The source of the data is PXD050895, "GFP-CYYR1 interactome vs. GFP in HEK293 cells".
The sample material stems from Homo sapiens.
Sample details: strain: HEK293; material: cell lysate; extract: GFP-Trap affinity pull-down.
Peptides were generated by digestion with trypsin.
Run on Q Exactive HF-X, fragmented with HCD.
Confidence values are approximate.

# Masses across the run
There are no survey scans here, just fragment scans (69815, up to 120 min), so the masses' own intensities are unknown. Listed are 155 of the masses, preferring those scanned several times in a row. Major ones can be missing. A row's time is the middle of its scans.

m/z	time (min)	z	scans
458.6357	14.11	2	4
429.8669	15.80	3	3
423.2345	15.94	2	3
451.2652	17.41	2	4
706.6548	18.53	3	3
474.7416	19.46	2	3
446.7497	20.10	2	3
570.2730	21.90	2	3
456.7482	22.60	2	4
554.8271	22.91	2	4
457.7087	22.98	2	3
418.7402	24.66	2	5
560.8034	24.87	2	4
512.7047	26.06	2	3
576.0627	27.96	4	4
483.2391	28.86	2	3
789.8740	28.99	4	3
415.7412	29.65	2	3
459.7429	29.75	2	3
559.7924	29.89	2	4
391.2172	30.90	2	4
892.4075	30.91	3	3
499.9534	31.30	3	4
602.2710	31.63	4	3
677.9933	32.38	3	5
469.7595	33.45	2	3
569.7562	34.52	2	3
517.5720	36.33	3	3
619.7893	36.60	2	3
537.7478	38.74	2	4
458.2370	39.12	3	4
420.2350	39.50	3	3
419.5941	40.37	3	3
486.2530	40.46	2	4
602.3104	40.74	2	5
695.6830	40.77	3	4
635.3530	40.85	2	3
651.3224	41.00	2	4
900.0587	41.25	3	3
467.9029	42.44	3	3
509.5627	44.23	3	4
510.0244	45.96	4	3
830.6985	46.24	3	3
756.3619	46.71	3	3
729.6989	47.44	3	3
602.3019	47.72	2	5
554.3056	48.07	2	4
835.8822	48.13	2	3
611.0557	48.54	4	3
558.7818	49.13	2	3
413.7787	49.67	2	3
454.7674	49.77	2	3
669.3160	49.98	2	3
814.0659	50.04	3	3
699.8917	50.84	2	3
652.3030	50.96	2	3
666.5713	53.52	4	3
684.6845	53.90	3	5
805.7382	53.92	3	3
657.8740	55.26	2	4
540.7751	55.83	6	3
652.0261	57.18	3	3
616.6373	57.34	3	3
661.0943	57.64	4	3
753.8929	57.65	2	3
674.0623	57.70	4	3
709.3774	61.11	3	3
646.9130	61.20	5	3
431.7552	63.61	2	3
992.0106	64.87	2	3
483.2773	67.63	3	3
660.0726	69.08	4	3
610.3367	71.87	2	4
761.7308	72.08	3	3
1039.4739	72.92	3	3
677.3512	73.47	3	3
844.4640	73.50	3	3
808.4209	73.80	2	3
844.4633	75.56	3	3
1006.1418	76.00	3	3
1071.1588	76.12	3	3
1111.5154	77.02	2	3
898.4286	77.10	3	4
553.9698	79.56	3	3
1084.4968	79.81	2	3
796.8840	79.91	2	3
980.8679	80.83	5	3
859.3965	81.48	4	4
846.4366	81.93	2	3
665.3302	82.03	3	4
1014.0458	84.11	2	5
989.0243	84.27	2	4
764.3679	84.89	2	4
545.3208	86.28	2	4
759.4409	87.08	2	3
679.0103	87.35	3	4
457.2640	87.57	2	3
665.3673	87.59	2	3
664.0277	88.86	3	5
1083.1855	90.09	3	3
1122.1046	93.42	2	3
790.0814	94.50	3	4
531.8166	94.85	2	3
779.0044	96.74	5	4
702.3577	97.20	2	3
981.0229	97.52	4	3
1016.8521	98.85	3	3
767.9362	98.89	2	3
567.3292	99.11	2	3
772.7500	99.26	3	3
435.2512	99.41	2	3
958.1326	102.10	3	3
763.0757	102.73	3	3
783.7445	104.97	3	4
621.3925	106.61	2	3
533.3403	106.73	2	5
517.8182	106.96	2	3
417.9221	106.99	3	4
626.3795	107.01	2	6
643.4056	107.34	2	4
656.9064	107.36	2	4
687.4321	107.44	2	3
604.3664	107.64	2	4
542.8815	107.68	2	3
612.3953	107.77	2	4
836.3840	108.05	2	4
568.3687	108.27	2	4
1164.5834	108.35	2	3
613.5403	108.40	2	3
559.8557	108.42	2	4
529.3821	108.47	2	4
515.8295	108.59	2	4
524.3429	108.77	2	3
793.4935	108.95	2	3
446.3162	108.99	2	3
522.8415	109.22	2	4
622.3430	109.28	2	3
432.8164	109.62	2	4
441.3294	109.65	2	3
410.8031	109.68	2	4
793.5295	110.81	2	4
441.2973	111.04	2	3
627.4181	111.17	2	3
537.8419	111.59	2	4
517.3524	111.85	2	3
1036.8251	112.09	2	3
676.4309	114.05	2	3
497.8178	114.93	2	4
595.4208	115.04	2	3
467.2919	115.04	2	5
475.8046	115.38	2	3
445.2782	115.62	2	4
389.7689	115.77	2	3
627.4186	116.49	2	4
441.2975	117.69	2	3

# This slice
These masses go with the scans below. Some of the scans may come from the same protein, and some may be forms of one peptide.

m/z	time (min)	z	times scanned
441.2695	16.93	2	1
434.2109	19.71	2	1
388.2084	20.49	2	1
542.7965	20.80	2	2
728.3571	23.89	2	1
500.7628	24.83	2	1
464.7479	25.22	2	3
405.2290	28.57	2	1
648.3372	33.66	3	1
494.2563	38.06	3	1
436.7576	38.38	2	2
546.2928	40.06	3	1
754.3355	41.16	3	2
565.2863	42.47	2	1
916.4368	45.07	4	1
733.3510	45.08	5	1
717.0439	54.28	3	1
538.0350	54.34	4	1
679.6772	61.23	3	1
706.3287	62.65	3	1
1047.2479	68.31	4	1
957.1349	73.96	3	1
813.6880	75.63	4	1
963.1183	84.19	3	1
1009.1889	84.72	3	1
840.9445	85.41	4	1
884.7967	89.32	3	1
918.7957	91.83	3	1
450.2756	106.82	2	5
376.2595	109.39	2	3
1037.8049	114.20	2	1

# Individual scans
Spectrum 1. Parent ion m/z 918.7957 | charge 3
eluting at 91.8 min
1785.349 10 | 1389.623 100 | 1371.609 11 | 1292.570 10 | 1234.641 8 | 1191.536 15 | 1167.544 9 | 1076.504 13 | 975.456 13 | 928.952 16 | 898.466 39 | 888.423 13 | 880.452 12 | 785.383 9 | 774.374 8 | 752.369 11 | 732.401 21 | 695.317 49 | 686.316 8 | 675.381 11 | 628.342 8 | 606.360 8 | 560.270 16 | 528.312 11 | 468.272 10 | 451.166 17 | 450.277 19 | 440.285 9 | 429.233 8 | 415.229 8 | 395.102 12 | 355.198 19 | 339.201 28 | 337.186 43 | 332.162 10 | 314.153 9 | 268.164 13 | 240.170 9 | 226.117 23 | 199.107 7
Ion assignments:
415.229 y(4)
528.312 y(5)
774.374 y(7)
888.423 y(8)
975.456 y(9)
1076.504 y(10)
1191.536 y(11)
1292.570 y(12)
1389.623 y(13)
695.317 y(13) 2+
928.952 y(18) 2+
332.162 b(3)
560.270 b(5)
785.383 b(7)
898.466 b(8)
1371.609 y(13)-H2O
686.316 y(13)-H2O 2+
314.153 b(3)-H2O
880.452 b(8)-H2O
1234.641 b(12)-H2O
199.107 int PT
226.117 int PQ
268.164 int IPG
339.201 int PQI
355.198 int PGIS
429.233 int SLVE
606.360 int PQIPGI
Candidate: MSLVEPQIPGISIPTDTSNMDLNGPK
Reliability: very strong, 99%
From: Exosome complex exonuclease RRP44 (DIS3, Q9Y2L1)

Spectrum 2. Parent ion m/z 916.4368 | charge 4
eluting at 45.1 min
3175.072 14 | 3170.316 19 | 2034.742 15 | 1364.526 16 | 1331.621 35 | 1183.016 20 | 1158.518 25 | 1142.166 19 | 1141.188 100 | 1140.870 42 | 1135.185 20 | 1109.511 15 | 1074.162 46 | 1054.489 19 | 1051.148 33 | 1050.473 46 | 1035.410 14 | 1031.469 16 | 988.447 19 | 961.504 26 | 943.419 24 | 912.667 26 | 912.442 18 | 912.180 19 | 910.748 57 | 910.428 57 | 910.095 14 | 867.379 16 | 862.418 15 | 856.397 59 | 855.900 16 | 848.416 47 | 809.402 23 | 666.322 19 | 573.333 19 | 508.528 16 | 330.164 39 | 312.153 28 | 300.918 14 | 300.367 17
Ion assignments:
573.333 y(5)
862.418 y(8)
1331.621 y(12)
666.322 y(12) 2+
809.402 y(15) 2+
1183.016 y(22) 2+
988.447 y(27) 3+
1050.473 y(29) 3+
1074.162 y(30) 3+
1140.870 y(32) 3+
855.900 y(32) 4+
330.164 b(3)
1109.511 y(21)-H2O 2+
312.153 b(3)-H2O
912.180 precursor-NH3 4+
Candidate: LESIASVFKDHAEEGTSEDGTKPDEKSSDQGLQK
Reliability: strong, 90%
From: G patch domain-containing protein 8 (GPATCH8, Q9UKJ3)

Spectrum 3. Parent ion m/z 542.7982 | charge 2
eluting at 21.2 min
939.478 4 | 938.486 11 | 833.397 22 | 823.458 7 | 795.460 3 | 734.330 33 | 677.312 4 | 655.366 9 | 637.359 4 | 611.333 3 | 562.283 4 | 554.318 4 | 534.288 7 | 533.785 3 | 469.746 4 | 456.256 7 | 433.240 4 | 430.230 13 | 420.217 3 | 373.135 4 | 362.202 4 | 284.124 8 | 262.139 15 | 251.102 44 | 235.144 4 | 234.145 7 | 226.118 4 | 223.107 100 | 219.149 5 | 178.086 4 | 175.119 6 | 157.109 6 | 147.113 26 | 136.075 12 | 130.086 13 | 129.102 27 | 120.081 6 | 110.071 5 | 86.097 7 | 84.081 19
Ion assignments:
147.113 y(1)
262.139 y(2)
430.230 y(4)
554.318 b(4)
655.366 b(5)
823.458 b(7)
938.486 b(8)
469.746 b(8) 2+
129.102 y(1)-H2O
130.086 y(1)-NH3
637.359 b(5)-H2O
795.460 a(7)
534.288 precursor-NH3 2+
284.124 int PAD
84.081 Imm-K-NH3
86.097 Imm-L/I
110.071 Imm-H
120.081 Imm-F
Candidate: RHLFTPADK
Reliability: very strong, 99%
From: Exosome complex exonuclease RRP44 (DIS3, Q9Y2L1)

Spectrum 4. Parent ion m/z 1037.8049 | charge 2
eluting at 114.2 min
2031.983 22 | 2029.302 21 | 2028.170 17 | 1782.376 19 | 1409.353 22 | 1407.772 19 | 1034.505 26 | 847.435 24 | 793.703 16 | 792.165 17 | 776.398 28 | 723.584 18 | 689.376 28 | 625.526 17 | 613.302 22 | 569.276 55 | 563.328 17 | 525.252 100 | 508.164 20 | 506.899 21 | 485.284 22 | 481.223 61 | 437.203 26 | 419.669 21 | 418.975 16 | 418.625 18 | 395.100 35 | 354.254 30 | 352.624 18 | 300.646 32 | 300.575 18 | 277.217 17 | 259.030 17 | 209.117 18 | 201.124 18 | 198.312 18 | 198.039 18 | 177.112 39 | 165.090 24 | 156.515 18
Ion assignments: none
Candidate: no reliable match

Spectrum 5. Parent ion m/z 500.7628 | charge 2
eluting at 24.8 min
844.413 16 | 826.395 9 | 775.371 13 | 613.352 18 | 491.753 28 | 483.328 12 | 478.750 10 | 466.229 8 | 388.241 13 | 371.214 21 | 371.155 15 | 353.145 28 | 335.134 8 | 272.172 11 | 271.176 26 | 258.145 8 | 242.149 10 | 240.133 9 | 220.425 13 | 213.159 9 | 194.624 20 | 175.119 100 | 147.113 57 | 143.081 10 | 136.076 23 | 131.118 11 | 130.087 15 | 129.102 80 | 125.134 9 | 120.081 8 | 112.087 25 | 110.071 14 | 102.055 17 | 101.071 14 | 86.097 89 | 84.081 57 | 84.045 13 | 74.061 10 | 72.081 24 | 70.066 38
Ion assignments:
175.119 y(1)
388.241 y(3)
371.155 b(4)
826.395 b(8)
371.214 y(3)-NH3
613.352 y(5)-NH3
353.145 b(4)-H2O
466.229 b(5)-H2O
84.045 a(1)
491.753 precursor-H2O 2+
74.061 Imm-T
86.097 Imm-L/I
101.071 Imm-Q
102.055 Imm-E
112.087 Imm-R-NH3
Candidate: [Gln->pyro-Glu]-QASTLEGRR
Reliability: strong, 90%
From: Exosome complex exonuclease RRP44 (DIS3, Q9Y2L1)

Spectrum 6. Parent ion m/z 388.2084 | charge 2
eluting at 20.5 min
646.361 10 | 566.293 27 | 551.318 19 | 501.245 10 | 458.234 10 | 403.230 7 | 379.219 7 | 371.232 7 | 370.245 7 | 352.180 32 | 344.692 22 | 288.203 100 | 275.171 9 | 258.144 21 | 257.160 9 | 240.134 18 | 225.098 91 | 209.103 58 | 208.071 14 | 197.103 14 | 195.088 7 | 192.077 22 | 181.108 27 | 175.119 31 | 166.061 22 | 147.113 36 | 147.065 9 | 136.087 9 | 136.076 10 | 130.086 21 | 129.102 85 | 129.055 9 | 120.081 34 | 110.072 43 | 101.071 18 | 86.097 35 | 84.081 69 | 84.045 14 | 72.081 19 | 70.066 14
Ion assignments:
147.113 y(1)
551.318 y(5)
225.098 b(2)
129.102 y(1)-H2O
130.086 y(1)-NH3
197.103 a(2)
240.134 int SVA-H2O
258.144 int SVA
72.081 Imm-V
84.081 Imm-K-NH3
110.072 Imm-H
120.081 Imm-F
Candidate: HSVAFSK
Reliability: moderate, 70%
Other contenders: anything else (very weak, 30%)
From: Taperin (TPRN, Q4KMQ1), if the peptide is right

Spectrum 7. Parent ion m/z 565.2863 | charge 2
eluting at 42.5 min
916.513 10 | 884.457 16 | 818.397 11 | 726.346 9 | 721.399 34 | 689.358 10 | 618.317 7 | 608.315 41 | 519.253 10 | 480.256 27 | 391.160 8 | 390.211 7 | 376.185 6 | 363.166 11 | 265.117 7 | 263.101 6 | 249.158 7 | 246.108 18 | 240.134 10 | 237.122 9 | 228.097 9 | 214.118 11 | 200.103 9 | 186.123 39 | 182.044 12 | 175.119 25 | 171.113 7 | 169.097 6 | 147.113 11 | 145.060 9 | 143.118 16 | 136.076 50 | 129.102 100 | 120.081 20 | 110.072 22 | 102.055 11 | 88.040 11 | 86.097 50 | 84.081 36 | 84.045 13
Ion assignments:
175.119 y(1)
480.256 y(4)
608.315 y(5)
721.399 y(6)
884.457 y(7)
145.060 b(2)
246.108 b(3)
228.097 b(3)-H2O
391.160 b(4)-H2O
237.122 int TY-CO
265.117 int TY
84.045 Imm-Q-NH3
86.097 Imm-L/I
120.081 Imm-F
136.076 Imm-Y
Candidate: SGTYLQGTFR
Reliability: very strong, 99%
From: Exosome complex exonuclease RRP44 (DIS3, Q9Y2L1)
Likely also present: EKDFLLKEAVESQR (3+, m/z 564.64): y(3) 390.211, y(4) 519.253, y(5) 618.317, y(6) 689.358, y(7) 818.397

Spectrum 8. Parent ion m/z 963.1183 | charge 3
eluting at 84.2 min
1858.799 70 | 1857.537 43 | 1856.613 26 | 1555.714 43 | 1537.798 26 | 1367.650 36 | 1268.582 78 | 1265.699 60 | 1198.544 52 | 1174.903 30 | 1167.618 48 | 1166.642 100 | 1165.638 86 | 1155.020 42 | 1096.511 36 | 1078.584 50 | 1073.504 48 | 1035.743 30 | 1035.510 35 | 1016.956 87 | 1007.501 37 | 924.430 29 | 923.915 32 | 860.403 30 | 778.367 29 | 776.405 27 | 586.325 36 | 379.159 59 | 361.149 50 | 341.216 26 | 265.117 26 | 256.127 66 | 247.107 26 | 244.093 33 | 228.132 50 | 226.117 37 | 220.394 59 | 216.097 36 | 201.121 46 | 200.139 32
Ion assignments:
1007.501 y(8)
1078.584 y(9)
1268.582 y(11)
1367.650 y(12)
1555.714 y(14)
778.367 y(14) 2+
923.915 y(17) 2+
1016.956 y(19) 2+
1073.504 y(20) 2+
1155.020 y(21) 2+
1198.544 y(22) 2+
265.117 b(2)
379.159 b(3)
247.107 b(2)-H2O
361.149 b(3)-H2O
244.093 int GEG
Candidate: YTNLSYIGEGAYGMVCSAYDNVNKVR
Reliability: strong, 90%
From: Mitogen-activated protein kinase 1 (MAPK1, P28482)

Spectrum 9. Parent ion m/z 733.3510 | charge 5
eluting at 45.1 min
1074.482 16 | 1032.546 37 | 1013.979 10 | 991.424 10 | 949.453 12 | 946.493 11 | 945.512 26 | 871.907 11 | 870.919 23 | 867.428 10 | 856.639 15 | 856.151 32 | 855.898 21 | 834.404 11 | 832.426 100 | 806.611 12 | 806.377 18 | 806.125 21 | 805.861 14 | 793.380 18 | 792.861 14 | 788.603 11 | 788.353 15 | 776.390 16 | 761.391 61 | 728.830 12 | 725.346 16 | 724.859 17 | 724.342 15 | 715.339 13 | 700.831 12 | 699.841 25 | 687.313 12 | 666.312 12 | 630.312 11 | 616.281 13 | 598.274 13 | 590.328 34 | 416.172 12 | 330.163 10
Ion assignments:
330.163 b(3)
Candidate: LESIASVFKDHAEEGTSEDGTKPDEKSSDQGLQK
Reliability: weak, 60%
Other contenders: anything else (weak, 40%)
From: G patch domain-containing protein 8 (GPATCH8, Q9UKJ3), if the peptide is right

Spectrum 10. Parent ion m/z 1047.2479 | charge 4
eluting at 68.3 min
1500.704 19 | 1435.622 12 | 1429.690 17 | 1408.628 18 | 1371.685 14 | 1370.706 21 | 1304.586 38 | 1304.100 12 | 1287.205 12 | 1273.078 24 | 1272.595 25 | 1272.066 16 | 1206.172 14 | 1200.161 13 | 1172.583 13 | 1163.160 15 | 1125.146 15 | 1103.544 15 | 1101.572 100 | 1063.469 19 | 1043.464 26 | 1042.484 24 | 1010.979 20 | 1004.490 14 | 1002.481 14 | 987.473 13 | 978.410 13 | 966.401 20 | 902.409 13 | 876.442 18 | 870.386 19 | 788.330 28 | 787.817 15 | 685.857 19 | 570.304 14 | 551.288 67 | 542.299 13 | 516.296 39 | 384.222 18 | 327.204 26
Ion assignments:
876.442 y(7)
1101.572 y(9)
551.288 y(9) 2+
1172.583 y(10)
1370.706 y(12)
685.857 y(12) 2+
978.410 b(9)
987.473 y(8)-NH3
1429.690 b(13)-H2O
1042.484 precursor-H2O 4+
Candidate: YGTELNQGDLKMPTFESEETKDTEAPTAPQNSQLTWK as its M+1 isotope
Reliability: weak, 55%
Other contenders: anything else (weak, 45%)
From: Striatin-3 (STRN3, Q13033), if the peptide is right

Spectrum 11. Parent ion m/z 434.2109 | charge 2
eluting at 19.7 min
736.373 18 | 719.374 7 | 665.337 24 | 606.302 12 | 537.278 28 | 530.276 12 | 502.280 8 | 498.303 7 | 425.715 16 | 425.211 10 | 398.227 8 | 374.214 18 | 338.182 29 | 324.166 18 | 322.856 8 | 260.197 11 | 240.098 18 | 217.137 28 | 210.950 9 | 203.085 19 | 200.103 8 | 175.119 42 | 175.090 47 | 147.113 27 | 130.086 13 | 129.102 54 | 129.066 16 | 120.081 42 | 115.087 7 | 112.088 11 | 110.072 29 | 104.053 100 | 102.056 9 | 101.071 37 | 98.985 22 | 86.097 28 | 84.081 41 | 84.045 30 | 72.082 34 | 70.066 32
Ion assignments:
175.119 y(1)
374.214 y(3)
537.278 y(4)
665.337 y(5)
736.373 y(6)
203.085 b(2)
175.090 a(2)
84.045 Imm-Q-NH3
101.071 Imm-Q
104.053 Imm-M
112.088 Imm-R-NH3
Candidate: MAQYAQR
Reliability: very strong, 99%
From: Exosome complex exonuclease RRP44 (DIS3, Q9Y2L1)

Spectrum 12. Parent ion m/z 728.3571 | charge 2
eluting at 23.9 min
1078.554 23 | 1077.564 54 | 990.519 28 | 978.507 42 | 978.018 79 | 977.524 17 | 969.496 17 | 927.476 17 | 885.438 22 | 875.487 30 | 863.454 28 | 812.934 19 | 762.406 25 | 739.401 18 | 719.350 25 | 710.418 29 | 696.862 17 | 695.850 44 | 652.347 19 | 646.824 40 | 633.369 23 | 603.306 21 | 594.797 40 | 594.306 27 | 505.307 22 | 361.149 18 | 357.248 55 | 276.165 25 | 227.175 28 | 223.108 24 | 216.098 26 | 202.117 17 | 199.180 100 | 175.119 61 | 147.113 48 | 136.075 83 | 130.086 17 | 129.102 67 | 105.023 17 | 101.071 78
Ion assignments:
175.119 y(1)
276.165 y(2)
505.307 y(4)
633.369 y(5)
762.406 y(6)
875.487 y(7)
990.519 y(8)
603.306 y(10) 2+
646.824 y(11) 2+
594.306 y(10)-H2O 2+
594.797 y(10)-NH3 2+
361.149 b(3)-H2O
223.108 a(2)
719.350 precursor-H2O 2+
101.071 Imm-Q
136.075 Imm-Y
Candidate: YSQSDLEQTKTR
Reliability: very strong, 99%
From: Structural maintenance of chromosomes protein 1A (SMC1A, Q14683)

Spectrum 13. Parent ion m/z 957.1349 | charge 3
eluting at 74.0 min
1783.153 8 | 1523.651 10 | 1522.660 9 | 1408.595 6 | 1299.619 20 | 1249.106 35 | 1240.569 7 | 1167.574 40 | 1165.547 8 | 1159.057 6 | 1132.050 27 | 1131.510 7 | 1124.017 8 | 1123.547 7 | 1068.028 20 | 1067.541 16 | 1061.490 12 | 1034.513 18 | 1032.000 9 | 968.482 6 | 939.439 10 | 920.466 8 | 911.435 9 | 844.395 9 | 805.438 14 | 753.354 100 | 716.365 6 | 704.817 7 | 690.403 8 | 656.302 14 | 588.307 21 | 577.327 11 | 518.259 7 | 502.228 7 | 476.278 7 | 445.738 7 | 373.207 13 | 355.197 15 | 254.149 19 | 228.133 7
Ion assignments:
476.278 y(4)
577.327 y(5)
690.403 y(6)
805.438 y(7)
920.466 y(8)
1034.513 y(9)
1165.547 y(10)
911.435 y(16) 2+
1032.000 y(18) 2+
1067.541 y(19) 2+
1132.050 y(20) 2+
1167.574 y(21) 2+
1249.106 y(22) 2+
1299.619 y(23) 2+
373.207 b(4)
1123.547 y(20)-NH3 2+
1159.057 y(21)-NH3 2+
1240.569 y(22)-NH3 2+
254.149 b(3)-H2O
355.197 b(4)-H2O
518.259 b(5)-H2O
Candidate: ASLTYAEAQLRIDSANMNDDITTSLR
Reliability: very strong, 99%
From: Exosome complex exonuclease RRP44 (DIS3, Q9Y2L1)

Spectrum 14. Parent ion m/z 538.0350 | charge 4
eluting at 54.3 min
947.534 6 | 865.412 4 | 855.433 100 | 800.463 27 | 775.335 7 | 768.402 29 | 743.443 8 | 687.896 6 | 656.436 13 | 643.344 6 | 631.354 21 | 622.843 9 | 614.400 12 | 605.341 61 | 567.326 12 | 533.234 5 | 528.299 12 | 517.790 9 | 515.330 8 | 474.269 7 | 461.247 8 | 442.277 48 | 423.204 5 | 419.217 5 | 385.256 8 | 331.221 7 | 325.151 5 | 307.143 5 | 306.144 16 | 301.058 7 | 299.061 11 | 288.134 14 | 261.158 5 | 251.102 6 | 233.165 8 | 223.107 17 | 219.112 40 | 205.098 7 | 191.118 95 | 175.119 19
Ion assignments:
175.119 y(1)
331.221 y(2)
461.247 y(7) 2+
517.790 y(8) 2+
567.326 y(9) 2+
631.354 y(10) 2+
687.896 y(11) 2+
533.234 b(5)
775.335 b(7)
622.843 y(10)-NH3 2+
Candidate: KMSADNQLQVIFITNDRR
Reliability: strong, 90%
From: Exosome complex exonuclease RRP44 (DIS3, Q9Y2L1)
Likely also present: AFSYYGPLR (2+, m/z 537.27): b(2) 219.112, b(3) 306.144, y(3) 385.256, y(4) 442.277, y(5) 605.341, y(6) 768.402, y(7) 855.433

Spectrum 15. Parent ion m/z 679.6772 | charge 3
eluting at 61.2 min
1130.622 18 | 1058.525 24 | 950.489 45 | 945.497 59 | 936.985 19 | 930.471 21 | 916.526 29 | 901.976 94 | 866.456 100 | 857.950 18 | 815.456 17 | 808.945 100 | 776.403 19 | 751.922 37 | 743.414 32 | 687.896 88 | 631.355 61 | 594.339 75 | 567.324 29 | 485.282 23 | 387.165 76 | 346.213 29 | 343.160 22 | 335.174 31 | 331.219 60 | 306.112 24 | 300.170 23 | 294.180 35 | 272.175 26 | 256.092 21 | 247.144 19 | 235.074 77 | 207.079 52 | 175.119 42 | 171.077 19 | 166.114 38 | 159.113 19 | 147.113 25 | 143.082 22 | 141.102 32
Against scan 14, this peptide measures about 112.10 Da lighter. Recurring here: that scan's y(1), y(2), y(9) 2+, y(10) 2+ and y(11) 2+.
Ion assignments:
175.119 y(1)
331.219 y(2)
166.114 y(2) 2+
567.324 y(9) 2+
631.355 y(10) 2+
687.896 y(11) 2+
751.922 y(12) 2+
808.945 y(13) 2+
866.456 y(14) 2+
901.976 y(15) 2+
945.497 y(16) 2+
235.074 b(2)
306.112 b(3)
743.414 y(12)-NH3 2+
857.950 y(14)-NH3 2+
936.985 y(16)-NH3 2+
171.077 b(2)-CH4SO
207.079 a(2)
Candidate: M[Oxidation]SADNQLQVIFITNDRR
Reliability: very strong, 99%
From: Exosome complex exonuclease RRP44 (DIS3, Q9Y2L1)

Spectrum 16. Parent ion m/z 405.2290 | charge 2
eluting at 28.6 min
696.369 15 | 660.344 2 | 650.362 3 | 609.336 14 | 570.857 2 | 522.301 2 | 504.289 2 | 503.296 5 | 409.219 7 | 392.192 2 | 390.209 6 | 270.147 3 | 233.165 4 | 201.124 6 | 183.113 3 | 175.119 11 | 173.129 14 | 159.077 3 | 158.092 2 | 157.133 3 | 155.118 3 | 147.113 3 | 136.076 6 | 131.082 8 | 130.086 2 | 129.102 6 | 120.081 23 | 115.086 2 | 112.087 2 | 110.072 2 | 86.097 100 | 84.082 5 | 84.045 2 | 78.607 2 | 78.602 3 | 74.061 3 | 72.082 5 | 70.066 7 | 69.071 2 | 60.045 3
Ion assignments:
175.119 y(1)
409.219 y(3)
522.301 y(4)
609.336 y(5)
696.369 y(6)
201.124 b(2)
158.092 y(1)-NH3
392.192 y(3)-NH3
183.113 b(2)-H2O
270.147 b(3)-H2O
173.129 a(2)
60.045 Imm-S
86.097 Imm-L/I
112.087 Imm-R-NH3
136.076 Imm-Y
Candidate: ISSIYAR
Reliability: very strong, 99%
From: Structural maintenance of chromosomes protein 1A (SMC1A, Q14683)

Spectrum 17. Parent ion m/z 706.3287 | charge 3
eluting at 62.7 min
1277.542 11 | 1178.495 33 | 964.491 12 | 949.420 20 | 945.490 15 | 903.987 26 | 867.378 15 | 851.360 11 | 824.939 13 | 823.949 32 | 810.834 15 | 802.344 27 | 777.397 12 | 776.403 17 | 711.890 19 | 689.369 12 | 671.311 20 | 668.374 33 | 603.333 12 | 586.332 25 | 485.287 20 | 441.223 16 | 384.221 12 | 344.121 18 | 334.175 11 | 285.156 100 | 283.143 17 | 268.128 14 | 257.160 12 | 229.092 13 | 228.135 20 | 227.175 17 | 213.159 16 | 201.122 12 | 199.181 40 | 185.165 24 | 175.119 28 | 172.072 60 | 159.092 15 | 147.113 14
Ion assignments:
175.119 y(1)
441.223 y(3)
671.311 y(5)
802.344 y(6)
949.420 y(7)
1178.495 y(9)
1277.542 y(10)
810.834 y(13) 2+
867.378 y(14) 2+
172.072 b(2)
285.156 b(3)
384.221 b(4)
268.128 b(3)-NH3
257.160 a(3)
185.165 int LV-CO
213.159 int LV
228.135 int IN
229.092 int NN
344.121 int NND
Candidate: NGLVINNDVNDFMTEHER
Reliability: very strong, 99%
From: Copper-transporting ATPase 1 (ATP7A, Q04656)

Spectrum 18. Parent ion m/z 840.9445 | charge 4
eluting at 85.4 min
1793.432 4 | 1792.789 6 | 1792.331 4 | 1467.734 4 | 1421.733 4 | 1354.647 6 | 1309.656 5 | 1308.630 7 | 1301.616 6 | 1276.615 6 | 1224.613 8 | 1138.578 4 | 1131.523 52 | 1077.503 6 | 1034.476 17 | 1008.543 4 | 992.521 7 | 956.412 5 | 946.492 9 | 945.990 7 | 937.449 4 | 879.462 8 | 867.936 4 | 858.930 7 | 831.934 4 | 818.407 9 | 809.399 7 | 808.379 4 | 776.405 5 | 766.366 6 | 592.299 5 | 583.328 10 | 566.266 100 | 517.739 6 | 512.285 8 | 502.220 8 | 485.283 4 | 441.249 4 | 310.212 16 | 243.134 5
Ion assignments:
592.299 y(5)
808.379 y(7)
1034.476 y(9)
517.739 y(9) 2+
1131.523 y(10)
566.266 y(10) 2+
1301.616 y(12)
1276.615 y(24) 2+
310.212 int PLV
441.249 int PLVM
512.285 int PLVMA
583.328 int PLVMAA
Candidate: LLPLVMAAPLSMEHGTVTVVGIPPETDSSDRK
Reliability: weak, 60%
Other contenders: anything else (weak, 40%)
From: Cell division control protein 45 homolog (CDC45, O75419), if the peptide is right

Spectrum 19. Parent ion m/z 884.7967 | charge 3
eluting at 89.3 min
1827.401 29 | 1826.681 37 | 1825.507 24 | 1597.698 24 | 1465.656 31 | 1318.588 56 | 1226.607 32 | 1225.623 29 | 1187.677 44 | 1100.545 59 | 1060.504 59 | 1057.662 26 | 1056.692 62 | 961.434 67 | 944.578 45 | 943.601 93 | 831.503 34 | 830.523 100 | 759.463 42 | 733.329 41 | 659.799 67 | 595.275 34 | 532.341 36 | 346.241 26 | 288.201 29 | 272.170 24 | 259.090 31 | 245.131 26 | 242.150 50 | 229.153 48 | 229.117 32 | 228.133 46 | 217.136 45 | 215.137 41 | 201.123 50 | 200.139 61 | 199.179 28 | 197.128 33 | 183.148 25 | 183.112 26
Ion assignments:
346.241 y(3)
532.341 y(5)
759.463 y(7)
830.523 y(8)
943.601 y(9)
1056.692 y(10)
961.434 b(8)
1060.504 b(9)
595.275 b(10) 2+
1318.588 b(11)
659.799 b(11) 2+
1465.656 b(12)
733.329 b(12) 2+
215.137 a(2)
183.112 int IS-H2O
200.139 int AK
201.123 int IS
217.136 int ML-CO
228.133 int NI
229.117 int VE
245.131 int ML
259.090 int EE
Candidate: ELRETNSMVEEFMLLANISVAKK
Reliability: very strong, 98%
From: Exosome complex exonuclease RRP44 (DIS3, Q9Y2L1)

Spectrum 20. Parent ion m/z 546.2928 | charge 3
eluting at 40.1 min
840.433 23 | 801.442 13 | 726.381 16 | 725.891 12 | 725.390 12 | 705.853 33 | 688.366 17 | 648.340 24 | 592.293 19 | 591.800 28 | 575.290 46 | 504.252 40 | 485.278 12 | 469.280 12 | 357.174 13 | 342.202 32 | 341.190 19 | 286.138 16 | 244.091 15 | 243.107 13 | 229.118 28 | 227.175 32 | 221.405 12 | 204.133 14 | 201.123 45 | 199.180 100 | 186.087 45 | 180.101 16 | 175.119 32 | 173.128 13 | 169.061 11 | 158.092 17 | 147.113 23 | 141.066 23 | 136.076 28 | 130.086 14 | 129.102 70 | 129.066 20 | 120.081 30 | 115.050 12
Ion assignments:
147.113 y(1)
204.133 y(2)
341.190 y(3)
726.381 y(7)
840.433 y(8)
591.800 y(12) 2+
648.340 y(13) 2+
705.853 y(14) 2+
227.175 b(2)
342.202 b(3)
129.102 y(1)-H2O
130.086 y(1)-NH3
199.180 a(2)
244.091 int GAD
286.138 int DLG
357.174 int DLGA
Candidate: LLDLGADVNAADKHGK
Reliability: very strong, 99%
From: Ankyrin repeat and SOCS box protein 6 (ASB6, Q9NWX5)

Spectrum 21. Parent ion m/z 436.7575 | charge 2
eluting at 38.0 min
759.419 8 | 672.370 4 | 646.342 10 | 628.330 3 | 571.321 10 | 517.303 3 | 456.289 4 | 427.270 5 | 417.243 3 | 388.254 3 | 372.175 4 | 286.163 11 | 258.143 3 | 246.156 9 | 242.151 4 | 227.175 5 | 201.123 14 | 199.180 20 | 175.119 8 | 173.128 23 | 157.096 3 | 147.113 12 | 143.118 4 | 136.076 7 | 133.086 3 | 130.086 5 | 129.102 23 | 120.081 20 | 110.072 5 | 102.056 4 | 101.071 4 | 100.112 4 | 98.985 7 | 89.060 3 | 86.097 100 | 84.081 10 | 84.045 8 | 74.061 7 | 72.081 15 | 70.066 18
Ion assignments:
147.113 y(1)
388.254 y(3)
517.303 y(4)
646.342 y(5)
759.419 y(6)
227.175 b(2)
129.102 y(1)-H2O
130.086 y(1)-NH3
258.143 y(2)-NH3
628.330 y(5)-H2O
199.180 a(2)
242.151 int LQ
372.175 int LEE
84.045 Imm-E-H2O
84.081 Imm-K-NH3
86.097 Imm-L/I
101.071 Imm-Q
102.056 Imm-E
Candidate: ILEELQK
Reliability: moderate, 70%
Other contenders: IIEEIQK (very weak, 25%)
From: Ankyrin repeat domain-containing protein 17 (ANKRD17, O75179) (or a close relative)

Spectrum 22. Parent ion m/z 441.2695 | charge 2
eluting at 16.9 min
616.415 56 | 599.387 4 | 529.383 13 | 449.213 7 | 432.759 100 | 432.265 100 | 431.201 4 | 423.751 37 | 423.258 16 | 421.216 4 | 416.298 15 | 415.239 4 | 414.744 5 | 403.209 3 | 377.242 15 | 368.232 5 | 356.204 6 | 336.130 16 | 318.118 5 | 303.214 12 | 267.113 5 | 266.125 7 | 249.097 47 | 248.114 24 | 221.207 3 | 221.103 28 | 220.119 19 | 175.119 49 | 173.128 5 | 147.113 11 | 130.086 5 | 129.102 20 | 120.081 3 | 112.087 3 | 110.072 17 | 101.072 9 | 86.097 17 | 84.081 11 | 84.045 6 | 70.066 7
Ion assignments:
175.119 y(1)
303.214 y(2)
416.298 y(3)
529.383 y(4)
616.415 y(5)
377.242 y(6) 2+
266.125 b(2)
599.387 y(5)-NH3
368.232 y(6)-H2O 2+
248.114 b(2)-H2O
249.097 b(2)-NH3
336.130 b(3)-NH3
449.213 b(4)-NH3
101.072 a(1)
432.265 precursor-H2O 2+
432.759 precursor-NH3 2+
84.045 Imm-Q-NH3
84.081 Imm-K-NH3
86.097 Imm-L/I
110.072 Imm-H
112.087 Imm-R-NH3
Candidate: QHSLLKR
Reliability: very strong, 99%
From: Small ribosomal subunit protein uS19 (RPS15, P62841)

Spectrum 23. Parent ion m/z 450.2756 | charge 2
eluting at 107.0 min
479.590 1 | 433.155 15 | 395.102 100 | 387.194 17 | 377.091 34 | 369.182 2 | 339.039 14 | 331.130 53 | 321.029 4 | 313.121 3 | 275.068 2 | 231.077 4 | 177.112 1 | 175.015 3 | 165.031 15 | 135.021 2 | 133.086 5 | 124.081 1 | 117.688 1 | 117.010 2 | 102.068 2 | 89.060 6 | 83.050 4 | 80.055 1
Ion assignments: none
Candidate: no reliable match

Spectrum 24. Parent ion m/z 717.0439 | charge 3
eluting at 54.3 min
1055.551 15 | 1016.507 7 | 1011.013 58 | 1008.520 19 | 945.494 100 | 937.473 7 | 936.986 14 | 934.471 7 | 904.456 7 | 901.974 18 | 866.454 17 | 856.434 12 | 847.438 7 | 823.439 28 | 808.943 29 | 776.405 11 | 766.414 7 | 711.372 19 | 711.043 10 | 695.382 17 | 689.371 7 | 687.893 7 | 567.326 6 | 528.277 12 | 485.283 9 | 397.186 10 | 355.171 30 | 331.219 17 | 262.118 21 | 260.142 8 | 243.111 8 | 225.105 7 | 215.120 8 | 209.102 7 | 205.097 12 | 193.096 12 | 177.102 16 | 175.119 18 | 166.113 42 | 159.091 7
Same neutral mass as scan 14, in a different charge state and at about the same time. The peaks in common include scan 14's y(1), y(2), y(9) 2+ and y(11) 2+.
Ion assignments:
175.119 y(1)
331.219 y(2)
166.113 y(2) 2+
567.326 y(9) 2+
687.893 y(11) 2+
808.943 y(13) 2+
866.454 y(14) 2+
901.974 y(15) 2+
945.494 y(16) 2+
1011.013 y(17) 2+
260.142 b(2)
904.456 y(7)-NH3
936.986 y(16)-NH3 2+
711.043 precursor-H2O 3+
711.372 precursor-NH3 3+
Candidate: KMSADNQLQVIFITNDRR
Reliability: very strong, 99%
From: Exosome complex exonuclease RRP44 (DIS3, Q9Y2L1)
Likely also present: GFGYGQGAGALVHAQ (2+, m/z 716.85): b(2) 205.097, b(3) 262.118, y(3) 355.171, y(7) 695.382, y(8) 766.414, y(9) 823.439, y(11) 1008.520

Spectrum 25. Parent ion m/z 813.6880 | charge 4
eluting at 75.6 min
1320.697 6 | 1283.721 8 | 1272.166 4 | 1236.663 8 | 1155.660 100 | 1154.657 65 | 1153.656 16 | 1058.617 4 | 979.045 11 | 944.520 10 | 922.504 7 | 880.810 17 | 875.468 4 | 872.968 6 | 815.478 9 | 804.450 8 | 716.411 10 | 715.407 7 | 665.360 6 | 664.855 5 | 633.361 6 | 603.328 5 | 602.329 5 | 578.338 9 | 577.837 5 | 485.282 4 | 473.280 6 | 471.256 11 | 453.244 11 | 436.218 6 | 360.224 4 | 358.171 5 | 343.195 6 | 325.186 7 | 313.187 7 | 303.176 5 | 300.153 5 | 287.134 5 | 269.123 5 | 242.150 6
Ion assignments:
872.968 y(14) 2+
922.504 y(15) 2+
979.045 y(16) 2+
1236.663 y(22) 2+
1272.166 y(23) 2+
1320.697 y(24) 2+
880.810 y(24) 3+
313.187 b(3)
Candidate: AQIADLPAGSSGNILVELDEAQKPYLVQRR
Reliability: weak, 60%
Other contenders: anything else (weak, 40%)
From: TATA-binding protein-associated factor 172 (BTAF1, O14981), if the peptide is right
Likely also present: LAGTQPLEVLEAVQR (2+, m/z 812.46): b(3) 242.150, y(2) 303.176, b(4) 343.195, b(5) 471.256, y(4) 473.280, y(5) 602.329, y(6) 715.407, y(10) 1153.656

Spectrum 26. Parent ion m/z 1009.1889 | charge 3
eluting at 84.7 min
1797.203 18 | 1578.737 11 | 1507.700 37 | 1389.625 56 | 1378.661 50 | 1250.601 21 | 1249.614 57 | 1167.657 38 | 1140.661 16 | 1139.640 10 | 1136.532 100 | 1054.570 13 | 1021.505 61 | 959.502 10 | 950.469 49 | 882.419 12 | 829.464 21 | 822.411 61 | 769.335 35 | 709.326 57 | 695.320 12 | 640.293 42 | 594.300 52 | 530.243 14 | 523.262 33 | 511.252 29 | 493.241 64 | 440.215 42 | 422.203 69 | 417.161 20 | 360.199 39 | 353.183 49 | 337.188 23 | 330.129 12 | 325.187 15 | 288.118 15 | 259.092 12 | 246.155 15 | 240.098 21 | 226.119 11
Ion assignments:
1389.625 y(13)
695.320 y(13) 2+
829.464 b(7)
1054.570 b(9)
1167.657 b(10)
530.243 y(10)-NH3 2+
Candidate: IRMSLVEPQIPGISIPTDTSNMDLNGPK as its M+2 isotope
Reliability: weak, 60%
Other contenders: anything else (weak, 40%)
From: Exosome complex exonuclease RRP44 (DIS3, Q9Y2L1), if the peptide is right

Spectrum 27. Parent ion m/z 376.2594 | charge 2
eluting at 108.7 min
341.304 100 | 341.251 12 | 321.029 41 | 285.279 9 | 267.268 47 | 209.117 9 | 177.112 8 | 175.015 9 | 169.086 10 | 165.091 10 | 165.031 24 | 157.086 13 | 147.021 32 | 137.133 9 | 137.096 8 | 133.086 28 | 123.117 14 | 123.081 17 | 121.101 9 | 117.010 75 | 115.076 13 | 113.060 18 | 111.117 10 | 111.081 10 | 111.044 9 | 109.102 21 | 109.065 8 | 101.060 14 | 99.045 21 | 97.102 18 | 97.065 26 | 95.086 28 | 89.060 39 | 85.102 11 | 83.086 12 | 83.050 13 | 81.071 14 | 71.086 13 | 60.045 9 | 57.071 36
Ion assignments: none
Candidate: no peptide assigned

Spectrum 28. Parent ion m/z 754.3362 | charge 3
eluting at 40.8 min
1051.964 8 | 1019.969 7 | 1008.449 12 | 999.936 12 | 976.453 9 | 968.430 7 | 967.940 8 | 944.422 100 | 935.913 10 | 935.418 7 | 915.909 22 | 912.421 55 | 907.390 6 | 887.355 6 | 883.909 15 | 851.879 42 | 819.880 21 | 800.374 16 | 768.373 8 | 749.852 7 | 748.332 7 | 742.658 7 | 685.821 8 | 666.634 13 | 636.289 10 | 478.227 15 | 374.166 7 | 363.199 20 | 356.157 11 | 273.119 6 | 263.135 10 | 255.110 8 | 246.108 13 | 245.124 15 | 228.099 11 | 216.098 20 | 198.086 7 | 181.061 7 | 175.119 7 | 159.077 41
Ion assignments:
175.119 y(1)
363.199 y(3)
478.227 y(4)
887.355 y(7)
636.289 y(10) 2+
685.821 y(11) 2+
749.852 y(12) 2+
800.374 y(13) 2+
851.879 y(14) 2+
915.909 y(15) 2+
944.422 y(16) 2+
1008.449 y(17) 2+
1051.964 y(18) 2+
159.077 b(2)
246.108 b(3)
374.166 b(4)
245.124 y(2)-NH3
768.373 y(13)-CH4SO 2+
819.880 y(14)-CH4SO 2+
883.909 y(15)-CH4SO 2+
907.390 y(15)-NH3 2+
912.421 y(16)-CH4SO 2+
935.418 y(16)-H2O 2+
935.913 y(16)-NH3 2+
976.453 y(17)-CH4SO 2+
999.936 y(17)-NH3 2+
1019.969 y(18)-CH4SO 2+
228.099 b(3)-H2O
356.157 b(4)-H2O
748.332 precursor-H2O 3+
198.086 int SQ-H2O
216.098 int SQ
255.110 int GSQ-H2O
273.119 int GSQ
Candidate: TGSQGQCTQVRVEFM[Oxidation]DDTSR
Reliability: very strong, 99%
From: Small ribosomal subunit protein eS28 (RPS28, P62857)

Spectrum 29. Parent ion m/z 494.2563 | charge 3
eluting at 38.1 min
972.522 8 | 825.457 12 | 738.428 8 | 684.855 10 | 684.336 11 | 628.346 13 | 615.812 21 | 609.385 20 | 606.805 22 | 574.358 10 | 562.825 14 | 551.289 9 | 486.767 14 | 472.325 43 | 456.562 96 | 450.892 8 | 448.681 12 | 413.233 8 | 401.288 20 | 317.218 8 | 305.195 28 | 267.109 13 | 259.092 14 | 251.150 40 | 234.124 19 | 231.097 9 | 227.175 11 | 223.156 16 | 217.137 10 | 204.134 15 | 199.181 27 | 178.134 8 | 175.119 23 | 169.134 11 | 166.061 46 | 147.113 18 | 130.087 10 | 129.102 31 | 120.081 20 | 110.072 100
Ion assignments:
175.119 y(1)
401.288 y(3)
472.325 y(4)
609.385 y(5)
305.195 y(5) 2+
738.428 y(6)
825.457 y(7)
413.233 y(7) 2+
972.522 y(8)
486.767 y(8) 2+
551.289 y(9) 2+
615.812 y(10) 2+
684.336 y(11) 2+
456.562 y(11) 3+
251.150 b(2)
606.805 y(10)-H2O 2+
223.156 a(2)
199.181 int LL-CO
227.175 int LL
231.097 int EE-CO
259.092 int EE
267.109 int HE
110.072 Imm-H
120.081 Imm-F
Candidate: IHEEFSEHALLR
Reliability: very strong, 99%
From: Exosome complex exonuclease RRP44 (DIS3, Q9Y2L1)

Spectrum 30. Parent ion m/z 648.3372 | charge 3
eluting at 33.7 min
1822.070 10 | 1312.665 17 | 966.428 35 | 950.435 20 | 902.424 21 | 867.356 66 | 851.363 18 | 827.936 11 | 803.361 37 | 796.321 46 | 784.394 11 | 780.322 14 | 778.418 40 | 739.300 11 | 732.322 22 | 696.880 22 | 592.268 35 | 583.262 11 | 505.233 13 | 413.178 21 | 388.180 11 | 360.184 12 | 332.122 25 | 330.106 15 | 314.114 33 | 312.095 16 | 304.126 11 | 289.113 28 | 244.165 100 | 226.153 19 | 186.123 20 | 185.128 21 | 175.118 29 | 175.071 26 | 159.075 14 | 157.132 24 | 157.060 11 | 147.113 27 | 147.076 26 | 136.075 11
Ion assignments:
147.113 y(1)
244.165 y(2)
696.880 y(12) 2+
778.418 y(13) 2+
827.936 y(14) 2+
175.071 b(2)
289.113 b(3)
388.180 b(4)
226.153 y(2)-H2O
157.060 b(2)-H2O
413.178 b(8)-NH3 2+
147.076 a(2)
360.184 a(4)
136.075 Imm-Y
Candidate: SSNVYGPHQYPEKVIPK
Reliability: strong, 90%
From: dTDP-D-glucose 4,6-dehydratase (TGDS, O95455)

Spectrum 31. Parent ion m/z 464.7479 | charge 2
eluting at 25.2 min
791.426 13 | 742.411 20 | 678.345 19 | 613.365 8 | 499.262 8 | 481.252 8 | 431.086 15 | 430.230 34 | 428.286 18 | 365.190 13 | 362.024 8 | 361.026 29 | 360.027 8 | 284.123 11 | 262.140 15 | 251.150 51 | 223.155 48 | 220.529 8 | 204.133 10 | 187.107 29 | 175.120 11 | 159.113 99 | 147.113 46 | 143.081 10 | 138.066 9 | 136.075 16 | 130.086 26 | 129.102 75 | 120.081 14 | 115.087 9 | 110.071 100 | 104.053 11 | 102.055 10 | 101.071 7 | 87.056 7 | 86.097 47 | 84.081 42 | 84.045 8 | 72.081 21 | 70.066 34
Relative to scan 3, the neutral mass is about 156.10 Da lighter. Shared peaks include that scan's y(1), y(2) and y(4). Shifted by that mass: that scan's b(5) to 499.262 (b(4) here).
Ion assignments:
147.113 y(1)
262.140 y(2)
430.230 y(4)
678.345 y(6)
791.426 y(7)
251.150 b(2)
499.262 b(4)
129.102 y(1)-H2O
130.086 y(1)-NH3
481.252 b(4)-H2O
223.155 a(2)
284.123 int PAD
70.066 Imm-P
84.081 Imm-K-NH3
86.097 Imm-L/I
110.071 Imm-H
120.081 Imm-F
Candidate: HLFTPADK
Reliability: very strong, 99%
From: Exosome complex exonuclease RRP44 (DIS3, Q9Y2L1)

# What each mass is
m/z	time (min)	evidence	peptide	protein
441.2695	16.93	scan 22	QHSLLKR	RPS15
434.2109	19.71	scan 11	MAQYAQR	DIS3
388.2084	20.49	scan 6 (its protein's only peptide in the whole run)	HSVAFSK (uncertain)	TPRN, if the peptide is right (rests on one peptide)
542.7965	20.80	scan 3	RHLFTPADK	DIS3
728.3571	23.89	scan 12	YSQSDLEQTKTR	SMC1A
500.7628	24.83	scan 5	[Gln->pyro-Glu]-QASTLEGRR	DIS3
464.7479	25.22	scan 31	HLFTPADK	DIS3
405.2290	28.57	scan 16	ISSIYAR	SMC1A
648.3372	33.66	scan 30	SSNVYGPHQYPEKVIPK	TGDS
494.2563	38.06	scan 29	IHEEFSEHALLR	DIS3
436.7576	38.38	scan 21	ILEELQK (I or L uncertain)	ANKRD17 (or a close relative)
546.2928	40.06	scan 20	LLDLGADVNAADKHGK	ASB6
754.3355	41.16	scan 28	TGSQGQCTQVRVEFM[Oxidation]DDTSR	RPS28
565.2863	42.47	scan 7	SGTYLQGTFR	DIS3
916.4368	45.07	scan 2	LESIASVFKDHAEEGTSEDGTKPDEKSSDQGLQK	GPATCH8
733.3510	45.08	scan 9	LESIASVFKDHAEEGTSEDGTKPDEKSSDQGLQK (uncertain)	GPATCH8, if the peptide is right
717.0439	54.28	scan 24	KMSADNQLQVIFITNDRR	DIS3
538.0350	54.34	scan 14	KMSADNQLQVIFITNDRR	DIS3
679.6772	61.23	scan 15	M[Oxidation]SADNQLQVIFITNDRR	DIS3
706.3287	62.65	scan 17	NGLVINNDVNDFMTEHER	ATP7A
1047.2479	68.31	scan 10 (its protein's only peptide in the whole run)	YGTELNQGDLKMPTFESEETKDTEAPTAPQNSQLTWK as its M+1 isotope (uncertain)	STRN3, if the peptide is right (rests on one peptide)
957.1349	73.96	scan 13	ASLTYAEAQLRIDSANMNDDITTSLR	DIS3
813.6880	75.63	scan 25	AQIADLPAGSSGNILVELDEAQKPYLVQRR (uncertain)	BTAF1, if the peptide is right
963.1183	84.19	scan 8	YTNLSYIGEGAYGMVCSAYDNVNKVR	MAPK1
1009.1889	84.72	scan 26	IRMSLVEPQIPGISIPTDTSNMDLNGPK as its M+2 isotope (uncertain)	DIS3, if the peptide is right
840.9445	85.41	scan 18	LLPLVMAAPLSMEHGTVTVVGIPPETDSSDRK (uncertain)	CDC45, if the peptide is right
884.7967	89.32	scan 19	ELRETNSMVEEFMLLANISVAKK	DIS3
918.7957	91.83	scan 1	MSLVEPQIPGISIPTDTSNMDLNGPK	DIS3
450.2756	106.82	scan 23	no label	-
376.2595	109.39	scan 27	no label	-
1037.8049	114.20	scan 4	no label	-

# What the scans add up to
- Scans 1, 3, 5, 7, 11, 13, 14, 15, 19, 24, 29 and 31: 11 peptides of Exosome complex exonuclease RRP44 (DIS3, Q9Y2L1). These scans cover residues 162-179, 243-252, 370-378, 389-397, 586-611, 655-689, 823-829 and 925-950 of its 958 residues. Scan 26 may belong here too.
- Scans 12 and 16: 2 peptides of Structural maintenance of chromosomes protein 1A (SMC1A, Q14683). These scans cover residues 714-725 and 969-975 of its 1233 residues.